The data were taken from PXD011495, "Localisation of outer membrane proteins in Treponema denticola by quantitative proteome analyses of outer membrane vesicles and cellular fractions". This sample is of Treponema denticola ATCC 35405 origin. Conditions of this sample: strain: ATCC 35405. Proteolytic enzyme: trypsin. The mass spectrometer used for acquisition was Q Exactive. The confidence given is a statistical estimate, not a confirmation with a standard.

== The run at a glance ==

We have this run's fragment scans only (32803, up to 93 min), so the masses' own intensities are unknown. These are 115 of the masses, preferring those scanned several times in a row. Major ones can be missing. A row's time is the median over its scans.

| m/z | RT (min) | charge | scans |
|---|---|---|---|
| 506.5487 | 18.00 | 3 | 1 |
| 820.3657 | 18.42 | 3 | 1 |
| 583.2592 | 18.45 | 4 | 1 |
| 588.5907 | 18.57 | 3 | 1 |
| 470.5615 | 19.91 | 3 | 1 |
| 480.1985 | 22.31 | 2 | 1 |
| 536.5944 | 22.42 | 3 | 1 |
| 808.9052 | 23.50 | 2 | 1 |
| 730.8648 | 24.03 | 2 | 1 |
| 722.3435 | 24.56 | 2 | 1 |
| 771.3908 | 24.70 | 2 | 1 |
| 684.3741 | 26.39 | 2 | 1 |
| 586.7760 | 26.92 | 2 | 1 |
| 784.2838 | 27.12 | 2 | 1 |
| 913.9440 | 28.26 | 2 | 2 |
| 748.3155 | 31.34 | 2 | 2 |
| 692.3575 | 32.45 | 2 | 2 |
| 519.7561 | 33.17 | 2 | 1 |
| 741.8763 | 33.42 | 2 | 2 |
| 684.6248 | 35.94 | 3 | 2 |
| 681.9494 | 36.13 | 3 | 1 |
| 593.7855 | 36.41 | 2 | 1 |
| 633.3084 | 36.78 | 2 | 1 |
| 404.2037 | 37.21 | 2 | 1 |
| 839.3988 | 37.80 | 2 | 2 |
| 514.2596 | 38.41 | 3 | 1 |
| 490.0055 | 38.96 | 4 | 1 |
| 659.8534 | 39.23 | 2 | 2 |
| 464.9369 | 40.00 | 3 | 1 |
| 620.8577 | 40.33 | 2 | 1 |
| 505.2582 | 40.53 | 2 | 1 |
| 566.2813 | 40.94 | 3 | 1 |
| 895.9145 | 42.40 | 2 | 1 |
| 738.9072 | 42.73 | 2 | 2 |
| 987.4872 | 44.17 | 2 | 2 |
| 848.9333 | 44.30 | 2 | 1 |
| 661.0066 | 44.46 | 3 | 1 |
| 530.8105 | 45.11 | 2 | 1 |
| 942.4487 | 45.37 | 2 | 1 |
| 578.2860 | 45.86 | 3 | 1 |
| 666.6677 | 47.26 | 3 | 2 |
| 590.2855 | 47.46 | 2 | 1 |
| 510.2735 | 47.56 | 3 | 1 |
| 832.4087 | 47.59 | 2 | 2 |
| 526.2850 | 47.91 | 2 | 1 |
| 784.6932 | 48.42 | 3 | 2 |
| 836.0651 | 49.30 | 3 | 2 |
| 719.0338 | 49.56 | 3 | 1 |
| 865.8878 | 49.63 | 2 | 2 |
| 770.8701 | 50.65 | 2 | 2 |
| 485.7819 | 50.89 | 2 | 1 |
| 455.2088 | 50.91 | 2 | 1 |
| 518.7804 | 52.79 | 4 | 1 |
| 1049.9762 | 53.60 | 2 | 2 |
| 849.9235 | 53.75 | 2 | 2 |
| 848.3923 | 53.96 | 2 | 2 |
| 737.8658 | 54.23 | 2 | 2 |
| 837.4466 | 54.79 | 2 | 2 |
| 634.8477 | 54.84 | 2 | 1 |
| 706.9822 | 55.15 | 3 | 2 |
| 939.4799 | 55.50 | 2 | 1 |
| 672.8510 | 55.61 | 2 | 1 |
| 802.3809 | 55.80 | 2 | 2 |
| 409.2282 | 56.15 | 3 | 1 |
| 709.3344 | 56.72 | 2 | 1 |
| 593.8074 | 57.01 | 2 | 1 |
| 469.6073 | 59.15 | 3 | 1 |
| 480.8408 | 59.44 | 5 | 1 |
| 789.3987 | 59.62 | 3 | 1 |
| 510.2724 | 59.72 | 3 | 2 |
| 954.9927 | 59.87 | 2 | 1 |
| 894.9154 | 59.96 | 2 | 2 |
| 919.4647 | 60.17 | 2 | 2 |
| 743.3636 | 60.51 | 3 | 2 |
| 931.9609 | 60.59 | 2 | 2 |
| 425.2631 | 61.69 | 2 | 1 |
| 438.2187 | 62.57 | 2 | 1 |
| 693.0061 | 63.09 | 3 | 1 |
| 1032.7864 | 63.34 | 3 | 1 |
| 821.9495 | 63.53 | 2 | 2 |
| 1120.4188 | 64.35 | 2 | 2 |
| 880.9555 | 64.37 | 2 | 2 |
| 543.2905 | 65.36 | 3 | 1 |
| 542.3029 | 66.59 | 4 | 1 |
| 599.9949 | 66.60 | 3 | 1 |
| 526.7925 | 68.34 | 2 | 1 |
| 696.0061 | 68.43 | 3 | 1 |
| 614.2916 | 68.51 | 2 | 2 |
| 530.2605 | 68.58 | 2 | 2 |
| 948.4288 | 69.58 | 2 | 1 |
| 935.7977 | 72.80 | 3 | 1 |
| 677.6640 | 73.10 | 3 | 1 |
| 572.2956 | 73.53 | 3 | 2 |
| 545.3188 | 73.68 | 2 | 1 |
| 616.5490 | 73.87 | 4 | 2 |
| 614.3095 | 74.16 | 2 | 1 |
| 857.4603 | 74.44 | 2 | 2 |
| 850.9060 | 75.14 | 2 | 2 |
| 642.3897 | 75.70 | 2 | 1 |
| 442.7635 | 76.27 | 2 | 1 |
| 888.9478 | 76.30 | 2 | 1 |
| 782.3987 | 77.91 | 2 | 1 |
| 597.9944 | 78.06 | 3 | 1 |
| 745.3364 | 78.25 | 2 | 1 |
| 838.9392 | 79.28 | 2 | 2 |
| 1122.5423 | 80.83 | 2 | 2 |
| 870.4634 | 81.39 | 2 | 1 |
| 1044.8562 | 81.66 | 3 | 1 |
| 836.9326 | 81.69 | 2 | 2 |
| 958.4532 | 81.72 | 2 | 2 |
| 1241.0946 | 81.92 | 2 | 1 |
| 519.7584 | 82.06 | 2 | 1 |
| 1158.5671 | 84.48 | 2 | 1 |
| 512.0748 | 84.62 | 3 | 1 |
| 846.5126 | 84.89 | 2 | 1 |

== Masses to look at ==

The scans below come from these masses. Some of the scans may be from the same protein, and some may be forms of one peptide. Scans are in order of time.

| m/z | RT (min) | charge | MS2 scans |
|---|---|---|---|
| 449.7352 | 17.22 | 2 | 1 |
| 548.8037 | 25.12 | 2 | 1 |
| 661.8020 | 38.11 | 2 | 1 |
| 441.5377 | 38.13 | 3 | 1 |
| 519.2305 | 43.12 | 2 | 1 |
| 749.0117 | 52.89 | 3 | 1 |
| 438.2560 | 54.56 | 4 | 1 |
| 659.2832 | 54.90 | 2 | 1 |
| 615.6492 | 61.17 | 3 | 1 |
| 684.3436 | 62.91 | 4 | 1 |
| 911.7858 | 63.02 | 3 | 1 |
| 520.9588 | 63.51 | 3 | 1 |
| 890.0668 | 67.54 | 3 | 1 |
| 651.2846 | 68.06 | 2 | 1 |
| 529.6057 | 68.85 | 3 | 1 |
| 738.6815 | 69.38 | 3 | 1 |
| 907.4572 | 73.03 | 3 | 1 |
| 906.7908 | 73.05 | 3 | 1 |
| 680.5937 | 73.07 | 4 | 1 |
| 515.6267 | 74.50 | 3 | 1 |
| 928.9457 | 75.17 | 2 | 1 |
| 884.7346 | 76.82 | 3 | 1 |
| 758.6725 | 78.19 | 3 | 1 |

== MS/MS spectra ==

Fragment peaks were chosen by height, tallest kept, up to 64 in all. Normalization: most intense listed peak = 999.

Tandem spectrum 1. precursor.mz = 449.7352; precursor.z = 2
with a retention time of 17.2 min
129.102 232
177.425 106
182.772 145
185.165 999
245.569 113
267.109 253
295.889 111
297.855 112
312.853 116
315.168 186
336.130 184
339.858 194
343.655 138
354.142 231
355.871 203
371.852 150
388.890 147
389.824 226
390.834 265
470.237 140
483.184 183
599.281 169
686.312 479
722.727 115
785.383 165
Peak annotations:
129.102	y1-H2O
185.165	a2
267.109	int EH
315.168	y3-H2O
336.130	int SEH-H2O
343.655	y6²⁺
354.142	int SEH
470.237	y4
483.184	int SEHE
599.281	y5
686.312	y6
785.383	y7
Top hit: IVSEHEGK
How sure: highly likely

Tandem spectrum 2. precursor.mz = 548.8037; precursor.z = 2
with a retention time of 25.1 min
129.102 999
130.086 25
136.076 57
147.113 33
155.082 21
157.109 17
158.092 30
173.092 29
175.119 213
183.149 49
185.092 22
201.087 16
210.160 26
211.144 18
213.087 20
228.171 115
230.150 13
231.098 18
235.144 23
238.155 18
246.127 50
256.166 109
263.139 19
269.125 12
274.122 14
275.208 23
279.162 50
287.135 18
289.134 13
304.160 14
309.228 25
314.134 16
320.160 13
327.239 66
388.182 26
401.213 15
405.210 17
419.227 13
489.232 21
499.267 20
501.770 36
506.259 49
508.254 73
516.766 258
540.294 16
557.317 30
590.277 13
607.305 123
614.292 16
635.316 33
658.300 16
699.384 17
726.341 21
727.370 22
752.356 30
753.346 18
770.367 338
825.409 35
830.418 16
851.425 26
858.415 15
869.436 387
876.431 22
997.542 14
Peak annotations:
136.076	imm. Y
157.109	y1-H2O
158.092	y1-NH3
175.119	y1
210.160	b2-H2O
211.144	b2-NH3
213.087	int TE-H2O
228.171	b2
231.098	int TE
235.144	int VY-CO
263.139	int VY
287.135	y2-NH3
304.160	y2
309.228	b3-H2O
327.239	b3
388.182	y3-NH3
405.210	y3
489.232	y4-NH3
499.267	y8²⁺
506.259	y4
540.294	precursor-NH3²⁺
590.277	y5-NH3
607.305	y5
752.356	y6-H2O
753.346	y6-NH3
770.367	y6
851.425	y7-H2O
869.436	y7
Top hit: VKVYTTTER
How sure: almost certain

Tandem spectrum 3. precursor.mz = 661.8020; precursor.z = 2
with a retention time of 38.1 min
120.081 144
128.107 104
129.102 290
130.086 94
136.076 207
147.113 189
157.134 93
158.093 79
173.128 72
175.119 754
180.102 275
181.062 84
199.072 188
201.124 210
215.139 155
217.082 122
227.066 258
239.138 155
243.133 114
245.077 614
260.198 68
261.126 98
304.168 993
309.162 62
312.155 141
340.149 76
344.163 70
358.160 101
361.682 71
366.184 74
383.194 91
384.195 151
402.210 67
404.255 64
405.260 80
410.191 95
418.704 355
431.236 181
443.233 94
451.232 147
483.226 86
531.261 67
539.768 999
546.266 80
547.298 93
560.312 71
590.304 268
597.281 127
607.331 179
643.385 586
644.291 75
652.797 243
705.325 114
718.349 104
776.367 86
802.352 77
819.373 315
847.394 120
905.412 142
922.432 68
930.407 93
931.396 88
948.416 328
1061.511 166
Peak annotations:
120.081	imm. F
158.093	y1-NH3
175.119	y1
215.139	int IE-CO
217.082	a2
227.066	b2-H2O
243.133	int IE
245.077	b2
340.149	b3-H2O
358.160	b3
361.682	y5²⁺
410.191	y6-NH3²⁺
418.704	y6²⁺
443.233	y3-NH3
483.226	y7²⁺
539.768	y8²⁺
590.304	y4-NH3
597.281	y9²⁺
607.331	y4
652.797	precursor-H2O²⁺
705.325	y5-NH3
819.373	y6-NH3
948.416	y7-NH3
Top hit: EDIENDFRER
How sure: almost certain

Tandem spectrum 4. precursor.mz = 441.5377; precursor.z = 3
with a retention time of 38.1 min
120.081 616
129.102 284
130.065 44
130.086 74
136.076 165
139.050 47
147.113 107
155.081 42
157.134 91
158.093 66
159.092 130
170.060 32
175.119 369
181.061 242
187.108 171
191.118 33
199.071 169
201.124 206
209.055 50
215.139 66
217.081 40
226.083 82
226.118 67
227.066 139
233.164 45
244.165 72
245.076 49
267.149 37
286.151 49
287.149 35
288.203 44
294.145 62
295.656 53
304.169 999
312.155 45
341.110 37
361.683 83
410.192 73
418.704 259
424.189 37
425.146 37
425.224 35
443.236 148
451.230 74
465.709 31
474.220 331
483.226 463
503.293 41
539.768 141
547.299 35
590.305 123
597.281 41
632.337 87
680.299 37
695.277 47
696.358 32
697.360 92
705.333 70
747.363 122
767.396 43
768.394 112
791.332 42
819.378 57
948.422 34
The same neutral mass as scan 3, in a different charge state and at about the same time. Recurring here: scan 3's b2, y1, y5²⁺, y6²⁺, y7²⁺, y8²⁺ and y9²⁺.
Peak annotations:
120.081	imm. F
158.093	y1-NH3
175.119	y1
217.081	a2
227.066	b2-H2O
245.076	b2
286.151	y2-H2O
295.656	y4-NH3²⁺
304.169	y4²⁺
361.683	y5²⁺
410.192	y6-NH3²⁺
418.704	y6²⁺
443.236	y3-NH3
474.220	y7-H2O²⁺
483.226	y7²⁺
539.768	y8²⁺
590.305	y4-NH3
597.281	y9²⁺
705.333	y5-NH3
819.378	y6-NH3
948.422	y7-NH3
Top hit: EDIENDFRER
How sure: almost certain

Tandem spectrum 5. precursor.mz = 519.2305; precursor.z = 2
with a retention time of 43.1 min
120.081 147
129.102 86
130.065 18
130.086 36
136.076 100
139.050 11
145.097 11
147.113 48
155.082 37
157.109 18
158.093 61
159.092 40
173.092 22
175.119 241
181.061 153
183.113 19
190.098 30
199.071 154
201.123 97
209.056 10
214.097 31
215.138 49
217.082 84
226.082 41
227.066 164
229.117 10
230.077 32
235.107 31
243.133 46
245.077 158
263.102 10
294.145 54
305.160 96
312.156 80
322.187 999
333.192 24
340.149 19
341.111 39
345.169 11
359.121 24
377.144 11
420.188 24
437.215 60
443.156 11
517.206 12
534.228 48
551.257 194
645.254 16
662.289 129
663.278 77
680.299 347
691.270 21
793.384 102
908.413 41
Compared with scan 3, this peptide measures about 285.14 Da lighter. The peaks in common include scan 3's b2 and y1. Shifted by that mass: that scan's y4 to 322.187 (y2 here).
Peak annotations:
120.081	imm. F
157.109	y1-H2O
158.093	y1-NH3
175.119	y1
201.123	int DI-CO
215.138	int IE-CO
217.082	a2
227.066	b2-H2O
229.117	int DI
230.077	int ND
235.107	int DF-CO
243.133	int IE
245.077	b2
263.102	int DF
305.160	y2-NH3
322.187	y2
340.149	b3-H2O
341.111	int END-H2O
359.121	int END
377.144	int NDF
420.188	y3-NH3
437.215	y3
534.228	y4-NH3
551.257	y4
662.289	y5-H2O
663.278	y5-NH3
680.299	y5
793.384	y6
908.413	y7
Top hit: EDIENDFR
How sure: almost certain

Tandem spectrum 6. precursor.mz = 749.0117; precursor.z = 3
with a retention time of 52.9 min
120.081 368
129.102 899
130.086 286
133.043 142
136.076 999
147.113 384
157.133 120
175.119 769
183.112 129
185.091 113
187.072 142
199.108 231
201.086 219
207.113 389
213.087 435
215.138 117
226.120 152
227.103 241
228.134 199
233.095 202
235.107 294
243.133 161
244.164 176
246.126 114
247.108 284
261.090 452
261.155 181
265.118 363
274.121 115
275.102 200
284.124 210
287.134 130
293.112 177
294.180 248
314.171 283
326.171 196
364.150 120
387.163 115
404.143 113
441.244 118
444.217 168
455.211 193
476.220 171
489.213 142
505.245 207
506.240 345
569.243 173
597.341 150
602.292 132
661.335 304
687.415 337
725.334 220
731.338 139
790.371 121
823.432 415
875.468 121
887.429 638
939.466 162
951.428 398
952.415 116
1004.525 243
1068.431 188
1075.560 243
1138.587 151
Peak annotations:
129.102	y1-H2O
130.086	y1-NH3
133.043	imm. C(cam)
136.076	imm. Y
147.113	y1
207.113	a2
228.134	int VGA
235.107	b2
284.124	int PEG
364.150	b3
444.217	y9-CH4SO²⁺
476.220	y9²⁺
489.213	int KAEC[+57.0215]
505.245	y5-CH4SO
569.243	y5
661.335	y7-CH4SO
725.334	y7
887.429	y9-CH4SO
951.428	y9
1068.431	b9
Top hit: YAESEKAEC[+57.0215]LLPEGVGAM[+15.9949]M[+15.9949]K
How sure: highly likely

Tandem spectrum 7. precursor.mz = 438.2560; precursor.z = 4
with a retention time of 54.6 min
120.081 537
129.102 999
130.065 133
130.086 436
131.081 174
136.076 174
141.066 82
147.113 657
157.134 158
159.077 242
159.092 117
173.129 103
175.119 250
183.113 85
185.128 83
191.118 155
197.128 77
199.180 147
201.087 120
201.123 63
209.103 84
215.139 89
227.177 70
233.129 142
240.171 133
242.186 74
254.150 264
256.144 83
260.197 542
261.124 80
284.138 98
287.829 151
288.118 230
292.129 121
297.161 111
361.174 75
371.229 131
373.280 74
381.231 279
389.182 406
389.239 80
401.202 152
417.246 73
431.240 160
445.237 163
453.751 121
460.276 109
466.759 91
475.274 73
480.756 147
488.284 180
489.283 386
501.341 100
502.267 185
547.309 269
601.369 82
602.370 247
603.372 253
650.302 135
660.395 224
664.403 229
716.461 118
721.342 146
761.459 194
Peak annotations:
129.102	b2²⁺
130.086	y1-NH3
147.113	y1
159.092	imm. W
240.171	b2-NH3
242.186	y2-H2O
260.197	y2
288.118	int SAE
371.229	y3-H2O
389.239	y3
401.202	int LSAE
445.237	b8-NH3²⁺
453.751	b8²⁺
460.276	y4
480.756	b9-NH3²⁺
547.309	y5
650.302	int PWGTAH
660.395	y6
Top hit: KKPWGTAHAILSAELK
How sure: almost certain

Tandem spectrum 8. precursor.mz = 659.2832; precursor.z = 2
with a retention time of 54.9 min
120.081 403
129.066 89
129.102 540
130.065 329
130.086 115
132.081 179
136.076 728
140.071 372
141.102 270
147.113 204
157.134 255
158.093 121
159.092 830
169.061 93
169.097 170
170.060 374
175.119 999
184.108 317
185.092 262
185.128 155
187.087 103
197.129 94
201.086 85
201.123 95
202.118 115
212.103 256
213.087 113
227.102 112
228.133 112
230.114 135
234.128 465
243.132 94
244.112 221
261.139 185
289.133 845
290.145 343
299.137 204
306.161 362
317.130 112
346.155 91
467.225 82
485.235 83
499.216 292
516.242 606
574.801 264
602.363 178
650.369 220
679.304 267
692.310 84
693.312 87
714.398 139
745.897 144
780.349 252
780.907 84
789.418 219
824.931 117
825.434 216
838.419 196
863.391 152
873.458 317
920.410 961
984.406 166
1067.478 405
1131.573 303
Peak annotations:
120.081	imm. F
136.076	imm. Y
158.093	y1-NH3
159.092	imm. W
175.119	y1
290.145	y2
306.161	a2
499.216	y4-NH3
516.242	y4
679.304	y5
780.349	y6
863.391	y7-CH4SO
920.410	y8-CH4SO
984.406	y8
1067.478	y9-CH4SO
Top hit: WFGM[+15.9949]TYPEDR
How sure: almost certain

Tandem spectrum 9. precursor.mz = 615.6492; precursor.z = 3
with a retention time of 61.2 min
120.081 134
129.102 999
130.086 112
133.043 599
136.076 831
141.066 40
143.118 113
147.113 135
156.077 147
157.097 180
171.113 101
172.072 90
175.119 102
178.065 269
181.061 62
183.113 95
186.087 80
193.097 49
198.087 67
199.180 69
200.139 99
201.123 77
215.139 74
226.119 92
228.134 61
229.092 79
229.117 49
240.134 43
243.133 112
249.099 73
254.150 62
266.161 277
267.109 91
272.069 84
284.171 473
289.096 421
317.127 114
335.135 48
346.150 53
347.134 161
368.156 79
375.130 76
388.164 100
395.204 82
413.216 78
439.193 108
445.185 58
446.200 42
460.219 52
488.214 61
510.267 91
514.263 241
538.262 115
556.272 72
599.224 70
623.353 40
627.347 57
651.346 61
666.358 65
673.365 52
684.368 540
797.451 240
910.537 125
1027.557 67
Peak annotations:
129.102	a2
130.086	y1-NH3
133.043	imm. C(cam)
136.076	imm. Y
143.118	int IG-CO
147.113	y1
157.097	b2
171.113	int IG
172.072	int GN
200.139	int QV-CO
215.139	int IT
228.134	int QV
229.092	int GNG
249.099	int EH-H2O
266.161	y2-H2O
267.109	int EH
284.171	y2
289.096	int C[+57.0215]Q
317.127	b3
335.135	int NGY
368.156	int TEH
388.164	int VC[+57.0215]Q
395.204	y3-H2O
413.216	y3
445.185	b4
514.263	y4
627.347	y5
651.346	y12²⁺
666.358	y6-H2O
684.368	y6
797.451	y7
910.537	y8
Top hit: GVC[+57.0215]QVGNGYLIGITEHK
How sure: almost certain

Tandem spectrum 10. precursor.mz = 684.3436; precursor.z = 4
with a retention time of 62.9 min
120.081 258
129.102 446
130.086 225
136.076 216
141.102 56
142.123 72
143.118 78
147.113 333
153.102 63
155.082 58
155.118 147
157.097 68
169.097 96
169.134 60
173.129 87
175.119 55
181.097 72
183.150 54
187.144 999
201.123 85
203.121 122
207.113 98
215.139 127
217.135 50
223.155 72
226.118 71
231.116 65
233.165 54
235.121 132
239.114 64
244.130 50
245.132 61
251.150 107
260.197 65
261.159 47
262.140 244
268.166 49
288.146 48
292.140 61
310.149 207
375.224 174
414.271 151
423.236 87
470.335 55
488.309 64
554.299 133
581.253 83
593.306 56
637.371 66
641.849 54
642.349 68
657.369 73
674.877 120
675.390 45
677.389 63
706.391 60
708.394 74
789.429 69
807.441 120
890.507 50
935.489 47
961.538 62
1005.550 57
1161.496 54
Peak annotations:
129.102	y1-H2O
130.086	y1-NH3
136.076	imm. Y
147.113	y1
187.144	a2
215.139	b2
244.130	y2-H2O
262.140	y2
268.166	b3-H2O
292.140	int ATH-H2O
310.149	int ATH
375.224	y3
423.236	int IATH
488.309	y4
637.371	b6
706.391	b7-H2O
708.394	y6
807.441	b8-H2O
961.538	y9-CH4SO
Top hit: TIATHLSTLSNDSTEHAM[+15.9949]VGYILDK picked at isotope +1
How sure: highly likely

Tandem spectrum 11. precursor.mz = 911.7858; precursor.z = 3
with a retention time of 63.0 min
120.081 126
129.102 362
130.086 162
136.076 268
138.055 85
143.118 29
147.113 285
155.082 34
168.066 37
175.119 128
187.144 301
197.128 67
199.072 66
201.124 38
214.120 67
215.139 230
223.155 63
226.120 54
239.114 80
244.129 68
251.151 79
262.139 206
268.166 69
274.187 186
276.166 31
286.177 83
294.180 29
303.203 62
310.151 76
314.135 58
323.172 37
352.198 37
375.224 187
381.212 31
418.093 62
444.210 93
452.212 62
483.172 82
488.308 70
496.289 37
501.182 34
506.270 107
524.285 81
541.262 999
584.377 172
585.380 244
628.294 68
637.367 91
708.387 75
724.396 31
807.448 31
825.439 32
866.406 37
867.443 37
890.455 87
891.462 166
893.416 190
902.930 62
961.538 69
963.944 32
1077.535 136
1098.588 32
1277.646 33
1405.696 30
Peak annotations:
129.102	y1-H2O
130.086	y1-NH3
136.076	imm. Y
147.113	y1
187.144	a2
197.128	b2-H2O
215.139	b2
244.129	y2-H2O
262.139	y2
268.166	b3-H2O
286.177	b3
310.151	int ATH
352.198	int THL
375.224	y3
488.308	y4
496.289	a5
506.270	b5-H2O
524.285	b5
637.367	b6
708.387	y6
724.396	b7
825.439	b8
890.455	precursor-CH4SO³⁺
961.538	y9-CH4SO
963.944	b18²⁺
1098.588	y10-CH4SO
Top hit: TIATHLSTLSNDSTEHAM[+15.9949]VGYILDK
How sure: almost certain

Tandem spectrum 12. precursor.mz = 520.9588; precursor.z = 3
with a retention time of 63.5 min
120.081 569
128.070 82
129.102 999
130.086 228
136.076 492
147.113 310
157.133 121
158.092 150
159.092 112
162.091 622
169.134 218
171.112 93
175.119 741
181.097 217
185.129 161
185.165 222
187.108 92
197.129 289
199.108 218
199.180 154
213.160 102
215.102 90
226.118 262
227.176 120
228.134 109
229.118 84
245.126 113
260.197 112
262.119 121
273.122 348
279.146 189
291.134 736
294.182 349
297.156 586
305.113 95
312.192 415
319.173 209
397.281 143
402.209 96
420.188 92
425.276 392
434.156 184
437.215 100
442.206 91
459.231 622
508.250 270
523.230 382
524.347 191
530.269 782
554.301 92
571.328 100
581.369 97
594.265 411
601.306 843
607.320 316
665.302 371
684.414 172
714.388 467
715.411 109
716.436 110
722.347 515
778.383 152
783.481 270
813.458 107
Peak annotations:
158.092	y1-NH3
175.119	y1
245.126	y2-NH3
262.119	y5²⁺
319.173	y3
402.209	y4-CH4SO
459.231	y5-CH4SO
523.230	y5
530.269	y6-CH4SO
554.301	b5-NH3
571.328	b5
594.265	y6
601.306	y7-CH4SO
665.302	y7
684.414	b6
714.388	y8-CH4SO
715.411	y14²⁺
778.383	y8
783.481	b7
813.458	y9-CH4SO
Top hit: MKPTLLVLAAGM[+15.9949]GSR
How sure: almost certain

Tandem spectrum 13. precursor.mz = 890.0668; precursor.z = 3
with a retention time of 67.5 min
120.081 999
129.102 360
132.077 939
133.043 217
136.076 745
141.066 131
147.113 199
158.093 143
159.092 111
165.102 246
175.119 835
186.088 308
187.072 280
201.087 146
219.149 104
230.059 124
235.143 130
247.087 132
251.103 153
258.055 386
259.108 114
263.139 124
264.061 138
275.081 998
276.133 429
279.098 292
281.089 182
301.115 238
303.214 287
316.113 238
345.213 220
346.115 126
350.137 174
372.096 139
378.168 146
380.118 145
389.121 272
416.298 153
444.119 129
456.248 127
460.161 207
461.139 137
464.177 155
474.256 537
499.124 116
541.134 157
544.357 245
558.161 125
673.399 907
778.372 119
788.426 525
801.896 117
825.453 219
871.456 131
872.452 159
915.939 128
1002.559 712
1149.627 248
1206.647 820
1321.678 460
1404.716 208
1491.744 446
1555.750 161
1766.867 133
Peak annotations:
120.081	imm. F
133.043	imm. C(cam)
136.076	imm. Y
158.093	y1-NH3
175.119	y1
186.088	int NA
187.072	int AD
235.143	int YV-CO
247.087	a2
251.103	int DY-CO
258.055	b2-NH3
263.139	int YV
275.081	b2
276.133	int FQ
279.098	int DY
301.115	int NAD
303.214	y2
346.115	int C[+57.0215]NA
350.137	int ADY
372.096	b3-NH3
378.168	int DYV
389.121	b3
416.298	y3
460.161	b4
464.177	int NADY
544.357	y4
558.161	b5-NH3
673.399	y5
778.372	y13²⁺
788.426	y6
871.456	y7-H2O
872.452	y7-NH3
915.939	y15²⁺
1002.559	y8
1149.627	y9
1206.647	y10
1321.678	y11
1404.716	y12-CH4SO
1491.744	y13-CH4SO
1555.750	y13
1766.867	y15-CH4SO
Top hit: NC[+57.0215]NADYVFQSM[+15.9949]DGFLTDEQIKR picked at isotope +1
How sure: almost certain

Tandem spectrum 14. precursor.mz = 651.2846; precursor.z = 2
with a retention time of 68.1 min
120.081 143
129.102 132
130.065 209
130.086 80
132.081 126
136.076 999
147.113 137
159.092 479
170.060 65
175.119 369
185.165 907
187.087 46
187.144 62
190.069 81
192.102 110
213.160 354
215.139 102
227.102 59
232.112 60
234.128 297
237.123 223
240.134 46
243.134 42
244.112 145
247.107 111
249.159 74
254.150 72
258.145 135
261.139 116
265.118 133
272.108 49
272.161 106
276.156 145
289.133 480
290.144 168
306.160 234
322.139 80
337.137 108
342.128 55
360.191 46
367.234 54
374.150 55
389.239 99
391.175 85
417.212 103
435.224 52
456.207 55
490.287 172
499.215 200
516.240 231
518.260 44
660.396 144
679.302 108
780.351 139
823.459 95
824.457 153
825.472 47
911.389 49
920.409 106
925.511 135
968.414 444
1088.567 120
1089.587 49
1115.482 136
Against scan 8, this peptide measures about 16.00 Da lighter. Shared peaks include that scan's y1, y2, y4, y5 and y6. Shifted by that mass: that scan's y8 to 968.414.
Peak annotations:
120.081	imm. F
136.076	imm. Y
159.092	imm. W
175.119	y1
290.144	y2
306.160	a2
342.128	int PED
391.175	b3
499.215	y4-NH3
516.240	y4
679.302	y5
780.351	y6
911.389	y7
968.414	y8
1115.482	y9
Top hit: WFGMTYPEDR
How sure: almost certain

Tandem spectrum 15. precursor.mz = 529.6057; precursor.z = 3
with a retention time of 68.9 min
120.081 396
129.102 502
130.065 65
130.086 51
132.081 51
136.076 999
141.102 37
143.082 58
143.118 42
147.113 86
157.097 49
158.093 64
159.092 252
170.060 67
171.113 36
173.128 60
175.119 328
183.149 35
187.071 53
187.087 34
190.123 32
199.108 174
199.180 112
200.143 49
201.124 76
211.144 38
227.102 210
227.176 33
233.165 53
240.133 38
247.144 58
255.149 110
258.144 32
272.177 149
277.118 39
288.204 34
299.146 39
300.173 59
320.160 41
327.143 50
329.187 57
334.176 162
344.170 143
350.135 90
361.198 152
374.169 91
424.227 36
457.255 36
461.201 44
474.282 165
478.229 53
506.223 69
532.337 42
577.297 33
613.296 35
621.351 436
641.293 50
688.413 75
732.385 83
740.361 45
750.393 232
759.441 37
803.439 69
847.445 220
Peak annotations:
120.081	imm. F
136.076	imm. Y
158.093	y1-NH3
159.092	imm. W
175.119	y1
187.071	int EG
199.108	b4-NH3²⁺
211.144	b2-NH3
227.102	int PE
240.133	int KE-H2O
258.144	int KE
272.177	int LW-CO
277.118	int EF
300.173	int LW
344.170	y2-NH3
350.135	int EGY
361.198	y2
374.169	int PEF
424.227	y6²⁺
457.255	y3-NH3
474.282	y3
478.229	int KEGY
577.297	b5
621.351	y4
732.385	y5-H2O
740.361	b6
750.393	y5
847.445	y6
Top hit: VKEGYYPEFLWR
How sure: almost certain

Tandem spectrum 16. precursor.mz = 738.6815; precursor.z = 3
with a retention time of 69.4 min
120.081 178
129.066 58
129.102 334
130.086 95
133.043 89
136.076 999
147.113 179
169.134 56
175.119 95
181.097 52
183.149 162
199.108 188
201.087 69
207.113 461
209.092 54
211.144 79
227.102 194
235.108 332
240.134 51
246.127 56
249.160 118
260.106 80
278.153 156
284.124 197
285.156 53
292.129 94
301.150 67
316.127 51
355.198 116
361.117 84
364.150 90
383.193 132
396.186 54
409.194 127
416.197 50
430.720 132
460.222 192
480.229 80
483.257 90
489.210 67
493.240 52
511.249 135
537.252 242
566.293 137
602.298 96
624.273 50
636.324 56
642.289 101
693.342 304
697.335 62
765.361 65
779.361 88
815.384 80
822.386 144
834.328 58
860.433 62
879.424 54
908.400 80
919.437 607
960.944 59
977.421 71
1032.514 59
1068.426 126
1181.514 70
Peak annotations:
129.066	int GA
129.102	y1-H2O
130.086	y1-NH3
133.043	imm. C(cam)
136.076	imm. Y
147.113	y1
183.149	int LP-CO
199.108	int PE-CO
201.087	int AE
207.113	a2
209.092	int PE-H2O
211.144	int LP
227.102	int PE
235.108	b2
260.106	int GAM
278.153	y2
284.124	int PEG
285.156	int GVGA
361.117	int AEC[+57.0215]
364.150	b3
383.193	int PEGV
409.194	y3
460.222	y9²⁺
480.229	y4
489.210	int KAEC[+57.0215]
511.249	int PEGVGA
537.252	y5
636.324	y6
693.342	y7
779.361	b7
822.386	y8
908.400	b8
919.437	y9
1032.514	y10
1068.426	b9
1181.514	b10
Top hit: YAESEKAEC[+57.0215]LLPEGVGAMMK picked at isotope +1
How sure: almost certain

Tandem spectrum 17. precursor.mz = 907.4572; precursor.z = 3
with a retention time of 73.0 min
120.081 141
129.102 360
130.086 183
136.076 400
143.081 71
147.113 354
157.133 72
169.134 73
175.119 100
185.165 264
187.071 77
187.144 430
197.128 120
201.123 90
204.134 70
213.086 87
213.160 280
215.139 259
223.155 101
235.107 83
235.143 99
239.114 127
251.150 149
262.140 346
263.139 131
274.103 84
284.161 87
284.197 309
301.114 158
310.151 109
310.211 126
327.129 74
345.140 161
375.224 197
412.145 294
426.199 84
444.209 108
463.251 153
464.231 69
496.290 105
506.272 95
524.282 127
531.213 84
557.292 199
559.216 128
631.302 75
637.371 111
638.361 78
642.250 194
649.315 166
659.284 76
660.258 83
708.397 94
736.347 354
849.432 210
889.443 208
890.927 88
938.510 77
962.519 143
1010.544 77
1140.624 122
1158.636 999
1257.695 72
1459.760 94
Peak annotations:
129.102	y1-H2O
130.086	y1-NH3
136.076	imm. Y
147.113	y1
187.144	a2
197.128	b2-H2O
215.139	b2
262.140	y2
310.151	int ATH
375.224	y3
496.290	a5
506.272	b5-H2O
524.282	b5
637.371	b6
708.397	y6
938.510	y8
Top hit: TIATHLSTLSNDSTEHAMVGYILDK picked at isotope +3
How sure: highly likely

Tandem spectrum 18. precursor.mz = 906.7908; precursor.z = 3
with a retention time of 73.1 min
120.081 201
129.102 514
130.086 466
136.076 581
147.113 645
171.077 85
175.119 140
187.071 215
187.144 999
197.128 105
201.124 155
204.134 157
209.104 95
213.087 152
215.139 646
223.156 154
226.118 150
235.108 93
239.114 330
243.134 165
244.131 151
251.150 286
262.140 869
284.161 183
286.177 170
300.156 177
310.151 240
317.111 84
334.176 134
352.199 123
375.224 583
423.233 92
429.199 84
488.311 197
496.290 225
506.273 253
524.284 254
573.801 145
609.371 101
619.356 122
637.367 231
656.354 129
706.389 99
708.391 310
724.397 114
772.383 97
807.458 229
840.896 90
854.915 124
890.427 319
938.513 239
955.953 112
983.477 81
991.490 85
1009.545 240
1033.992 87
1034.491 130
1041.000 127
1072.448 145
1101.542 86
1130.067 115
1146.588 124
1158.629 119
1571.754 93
Peak annotations:
129.102	y1-H2O
130.086	y1-NH3
136.076	imm. Y
147.113	y1
187.144	a2
197.128	b2-H2O
201.124	int LS
209.104	int HA
215.139	b2
223.156	int HL-CO
239.114	int TH
244.131	y2-H2O
251.150	int HL
262.140	y2
286.177	b3
310.151	int ATH
317.111	int SND
334.176	int GYI
352.199	int THL
375.224	y3
423.233	int IATH
488.311	y4
496.290	a5
506.273	b5-H2O
524.284	b5
573.801	y10²⁺
609.371	a6
619.356	b6-H2O
637.367	b6
706.389	b7-H2O
708.391	y6
724.397	b7
807.458	y7
854.915	b16²⁺
890.427	b17²⁺
955.953	b18²⁺
1009.545	y9
1033.992	b20²⁺
1034.491	b20²⁺ iso1
1041.000	y19²⁺
1146.588	y10
1571.754	b15
Top hit: TIATHLSTLSNDSTEHAMVGYILDK picked at isotope +1
How sure: almost certain

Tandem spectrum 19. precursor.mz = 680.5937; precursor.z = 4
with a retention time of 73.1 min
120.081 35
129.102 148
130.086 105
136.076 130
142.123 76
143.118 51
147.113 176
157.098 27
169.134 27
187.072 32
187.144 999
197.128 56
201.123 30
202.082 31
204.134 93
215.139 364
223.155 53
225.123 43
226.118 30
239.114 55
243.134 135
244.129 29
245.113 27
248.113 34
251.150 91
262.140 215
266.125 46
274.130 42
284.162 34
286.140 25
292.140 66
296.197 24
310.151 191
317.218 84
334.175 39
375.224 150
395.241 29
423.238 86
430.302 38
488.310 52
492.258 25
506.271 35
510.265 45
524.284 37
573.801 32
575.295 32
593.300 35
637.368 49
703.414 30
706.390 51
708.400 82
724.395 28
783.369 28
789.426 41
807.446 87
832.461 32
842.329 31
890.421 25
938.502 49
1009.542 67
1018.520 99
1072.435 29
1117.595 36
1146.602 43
Peak annotations:
129.102	y1-H2O
130.086	y1-NH3
136.076	imm. Y
147.113	y1
157.098	int VG
187.144	a2
197.128	b2-H2O
201.123	int LS
202.082	int SN
215.139	b2
223.155	int HL-CO
239.114	int TH
244.129	y2-H2O
245.113	y2-NH3
251.150	int HL
262.140	y2
292.140	int ATH-H2O
310.151	int ATH
334.175	int GYI
375.224	y3
423.238	int IATH
488.310	y4
506.271	b5-H2O
524.284	b5
573.801	y10²⁺
637.368	b6
706.390	b7-H2O
708.400	y6
724.395	b7
890.421	b17²⁺
938.502	y8
1009.542	y9
1146.602	y10
Top hit: TIATHLSTLSNDSTEHAMVGYILDK picked at isotope +2
How sure: almost certain

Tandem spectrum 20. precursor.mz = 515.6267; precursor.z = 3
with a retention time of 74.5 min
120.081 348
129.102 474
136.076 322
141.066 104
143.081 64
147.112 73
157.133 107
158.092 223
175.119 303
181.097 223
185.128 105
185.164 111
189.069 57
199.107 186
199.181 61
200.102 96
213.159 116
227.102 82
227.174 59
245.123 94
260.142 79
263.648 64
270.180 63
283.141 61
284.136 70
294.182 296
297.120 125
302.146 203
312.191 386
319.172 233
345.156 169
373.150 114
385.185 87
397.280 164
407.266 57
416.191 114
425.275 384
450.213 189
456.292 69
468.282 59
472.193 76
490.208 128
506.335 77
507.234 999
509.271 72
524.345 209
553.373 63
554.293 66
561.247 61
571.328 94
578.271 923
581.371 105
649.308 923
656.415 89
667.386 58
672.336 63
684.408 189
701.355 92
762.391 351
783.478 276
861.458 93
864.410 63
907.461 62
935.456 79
Compared with scan 12, this peptide measures about 16.00 Da lighter. The peaks in common include that scan's b5, b6, b7, y1 and y3. Shifted by that mass: that scan's y5 to 507.234, y6 to 578.271, y7 to 649.308, y8 to 762.391.
Peak annotations:
143.081	int AA
157.133	int LA-CO
158.092	y1-NH3
175.119	y1
181.097	int PT-H2O
185.128	int LA
185.164	int LV-CO
189.069	int GM
199.107	int PT
199.181	int LL-CO
200.102	int AAG
213.159	int LV
227.174	int LL
245.123	y2-NH3
260.142	b2
294.182	int PTL-H2O
302.146	y3-NH3
312.191	int PTL
319.172	y3
397.280	int LVLA
425.275	int PTLL
450.213	y4
490.208	y5-NH3
507.234	y5
524.345	int PTLLV
561.247	y6-NH3
571.328	b5
578.271	y6
649.308	y7
656.415	a6
667.386	b6-NH3
684.408	b6
762.391	y8
783.478	b7
861.458	y9
Top hit: MKPTLLVLAAGMGSR
How sure: almost certain

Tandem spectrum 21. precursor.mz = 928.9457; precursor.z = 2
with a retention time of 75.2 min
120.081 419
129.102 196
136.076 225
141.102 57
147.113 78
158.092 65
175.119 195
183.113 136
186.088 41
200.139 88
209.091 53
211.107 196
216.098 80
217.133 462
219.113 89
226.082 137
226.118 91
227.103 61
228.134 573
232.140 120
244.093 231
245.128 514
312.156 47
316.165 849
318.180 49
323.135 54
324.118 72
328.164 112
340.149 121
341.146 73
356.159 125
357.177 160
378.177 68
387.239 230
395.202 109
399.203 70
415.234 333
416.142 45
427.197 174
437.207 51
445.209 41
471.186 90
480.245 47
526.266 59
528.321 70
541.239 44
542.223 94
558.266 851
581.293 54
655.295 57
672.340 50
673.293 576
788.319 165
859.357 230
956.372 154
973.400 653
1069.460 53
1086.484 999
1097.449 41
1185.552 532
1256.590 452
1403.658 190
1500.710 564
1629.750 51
Peak annotations:
120.081	imm. F
136.076	imm. Y
158.092	y1-NH3
175.119	y1
186.088	int NA
200.139	a2
209.091	int EP-H2O
211.107	b2-NH3
216.098	int NE-CO
217.133	int PF-CO
219.113	int FA
226.082	int NE-H2O
227.103	int EP
228.134	b2
232.140	y2
244.093	int NE
245.128	int PF
316.165	int PFA
318.180	int FAV
323.135	int NEP-H2O
340.149	b3-NH3
341.146	int NEP
357.177	b3
378.177	y3-NH3
395.202	y3
415.234	int PFAV
416.142	int NADD
437.207	b4-NH3
445.209	int EPFA
528.321	int PFAVI
541.239	y4-NH3
558.266	y4
672.340	b6
673.293	y5
788.319	y6
859.357	y7
956.372	y8-NH3
973.400	y8
1069.460	y9-NH3
1086.484	y9
1185.552	y10
1256.590	y11
1403.658	y12
1500.710	y13
1629.750	y14
Top hit: INEPFAVINADDYYGR
How sure: almost certain

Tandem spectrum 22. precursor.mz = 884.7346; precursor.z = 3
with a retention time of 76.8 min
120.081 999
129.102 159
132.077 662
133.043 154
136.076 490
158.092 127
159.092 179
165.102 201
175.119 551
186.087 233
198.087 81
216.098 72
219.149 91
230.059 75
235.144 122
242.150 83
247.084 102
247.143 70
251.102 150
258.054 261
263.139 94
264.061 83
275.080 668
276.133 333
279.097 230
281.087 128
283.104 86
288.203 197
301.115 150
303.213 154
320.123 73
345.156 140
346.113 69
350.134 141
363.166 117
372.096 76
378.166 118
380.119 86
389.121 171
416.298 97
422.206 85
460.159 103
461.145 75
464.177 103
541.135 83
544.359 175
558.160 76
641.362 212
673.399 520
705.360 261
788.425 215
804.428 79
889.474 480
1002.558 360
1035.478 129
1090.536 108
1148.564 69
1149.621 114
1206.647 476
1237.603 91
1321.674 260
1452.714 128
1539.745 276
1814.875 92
Peak annotations:
120.081	imm. F
133.043	imm. C(cam)
136.076	imm. Y
158.092	y1-NH3
175.119	y1
186.087	int NA
198.087	int QS-H2O
216.098	int QS
219.149	int VF-CO
235.144	int YV-CO
242.150	int QI
247.084	a2
247.143	int VF
251.102	int DY-CO
258.054	b2-NH3
263.139	int YV
275.080	b2
276.133	int FQ
279.097	int DY
301.115	int NAD
303.213	y2
320.123	int DGF
345.156	int FQS-H2O
350.134	int ADY
363.166	int FQS
372.096	b3-NH3
378.166	int DYV
389.121	b3
416.298	y3
460.159	b4
461.145	int C[+57.0215]NAD
464.177	int NADY
544.359	y4
558.160	b5-NH3
673.399	y5
788.425	y6
889.474	y7
1002.558	y8
1149.621	y9
1206.647	y10
1321.674	y11
1452.714	y12
1539.745	y13
1814.875	y15
Top hit: NC[+57.0215]NADYVFQSMDGFLTDEQIKR picked at isotope +1
How sure: almost certain

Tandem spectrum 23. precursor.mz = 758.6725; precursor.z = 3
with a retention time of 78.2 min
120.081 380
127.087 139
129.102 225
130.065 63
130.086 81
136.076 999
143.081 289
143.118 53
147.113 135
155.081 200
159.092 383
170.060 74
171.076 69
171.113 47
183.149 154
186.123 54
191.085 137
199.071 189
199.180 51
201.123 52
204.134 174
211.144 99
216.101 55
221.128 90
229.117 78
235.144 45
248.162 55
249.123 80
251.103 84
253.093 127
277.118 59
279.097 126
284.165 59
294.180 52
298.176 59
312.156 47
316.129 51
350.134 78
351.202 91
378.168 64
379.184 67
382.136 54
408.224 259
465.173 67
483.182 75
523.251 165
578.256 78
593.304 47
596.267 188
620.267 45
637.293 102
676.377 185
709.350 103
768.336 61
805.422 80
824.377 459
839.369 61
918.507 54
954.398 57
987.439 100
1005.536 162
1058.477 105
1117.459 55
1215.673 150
Peak annotations:
120.081	imm. F
129.102	y1-H2O
130.086	y1-NH3
136.076	imm. Y
143.118	int AV-CO
147.113	y1
171.113	int AV
186.123	y2-H2O
201.123	int LD-CO
204.134	y2
229.117	int LD
251.103	int DY-CO
253.093	b2
279.097	int DY
350.134	int DYA
351.202	y3
378.168	int VYD
382.136	b3
408.224	y4
465.173	b4-H2O
483.182	b4
523.251	y5
578.256	b5-H2O
596.267	b5
620.267	y6-NH3
637.293	y6
709.350	b6
768.336	y7
824.377	b7
839.369	y8
954.398	y9
987.439	b8
1058.477	b9
1117.459	y10
Top hit: HDETLLDYAVYDAMNN[+0.9840]GFGK
How sure: almost certain

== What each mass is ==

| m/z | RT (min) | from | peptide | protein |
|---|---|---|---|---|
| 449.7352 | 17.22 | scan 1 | IVSEHEGK | Nucleotidyl transferase domain-containing protein (Q73Q41) |
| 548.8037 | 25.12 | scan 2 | VKVYTTTER | Nucleotidyl transferase domain-containing protein (Q73Q41) |
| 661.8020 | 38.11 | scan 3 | EDIENDFRER | Nucleotidyl transferase domain-containing protein (Q73Q41) |
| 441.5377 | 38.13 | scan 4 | EDIENDFRER | Nucleotidyl transferase domain-containing protein (Q73Q41) |
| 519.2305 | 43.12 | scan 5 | EDIENDFR | Nucleotidyl transferase domain-containing protein (Q73Q41) |
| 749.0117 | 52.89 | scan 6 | YAESEKAEC[+57.0215]LLPEGVGAM[+15.9949]M[+15.9949]K | Nucleotidyl transferase domain-containing protein (Q73Q41) |
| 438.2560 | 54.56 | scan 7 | KKPWGTAHAILSAELK | Nucleotidyl transferase domain-containing protein (Q73Q41) |
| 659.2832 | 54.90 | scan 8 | WFGM[+15.9949]TYPEDR | Nucleotidyl transferase domain-containing protein (Q73Q41) |
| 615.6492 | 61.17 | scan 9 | GVC[+57.0215]QVGNGYLIGITEHK | Nucleotidyl transferase domain-containing protein (Q73Q41) |
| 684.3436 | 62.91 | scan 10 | TIATHLSTLSNDSTEHAM[+15.9949]VGYILDK picked at isotope +1 | Nucleotidyl transferase domain-containing protein (Q73Q41) |
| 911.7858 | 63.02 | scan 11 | TIATHLSTLSNDSTEHAM[+15.9949]VGYILDK | Nucleotidyl transferase domain-containing protein (Q73Q41) |
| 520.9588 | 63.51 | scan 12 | MKPTLLVLAAGM[+15.9949]GSR | Nucleotidyl transferase domain-containing protein (Q73Q41) |
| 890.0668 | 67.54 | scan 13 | NC[+57.0215]NADYVFQSM[+15.9949]DGFLTDEQIKR picked at isotope +1 | Nucleotidyl transferase domain-containing protein (Q73Q41) |
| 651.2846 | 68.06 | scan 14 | WFGMTYPEDR | Nucleotidyl transferase domain-containing protein (Q73Q41) |
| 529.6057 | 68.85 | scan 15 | VKEGYYPEFLWR | Nucleotidyl transferase domain-containing protein (Q73Q41) |
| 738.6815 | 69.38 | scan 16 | YAESEKAEC[+57.0215]LLPEGVGAMMK picked at isotope +1 | Nucleotidyl transferase domain-containing protein (Q73Q41) |
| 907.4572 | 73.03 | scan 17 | TIATHLSTLSNDSTEHAMVGYILDK picked at isotope +3 | Nucleotidyl transferase domain-containing protein (Q73Q41) |
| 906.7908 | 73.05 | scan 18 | TIATHLSTLSNDSTEHAMVGYILDK picked at isotope +1 | Nucleotidyl transferase domain-containing protein (Q73Q41) |
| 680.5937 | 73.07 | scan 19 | TIATHLSTLSNDSTEHAMVGYILDK picked at isotope +2 | Nucleotidyl transferase domain-containing protein (Q73Q41) |
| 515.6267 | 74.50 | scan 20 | MKPTLLVLAAGMGSR | Nucleotidyl transferase domain-containing protein (Q73Q41) |
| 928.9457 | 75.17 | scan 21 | INEPFAVINADDYYGR | Nucleotidyl transferase domain-containing protein (Q73Q41) |
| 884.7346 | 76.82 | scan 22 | NC[+57.0215]NADYVFQSMDGFLTDEQIKR picked at isotope +1 | Nucleotidyl transferase domain-containing protein (Q73Q41) |
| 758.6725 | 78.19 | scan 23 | HDETLLDYAVYDAMNN[+0.9840]GFGK | Nucleotidyl transferase domain-containing protein (Q73Q41) |

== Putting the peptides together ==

- Scans 1, 2, 3, 4, 5, 6, 7, 8, 9, 10, 11, 12, 13, 14, 15, 16, 17, 18, 19, 20, 21, 22 and 23: 14 peptides of Nucleotidyl transferase domain-containing protein (TDE_0603, Q73Q41). These scans cover residues 1-15, 28-47, 54-63, 71-92, 97-128, 133-157, 168-184, 197-204, 240-259, 265-283 and 294-305 of its 305 residues.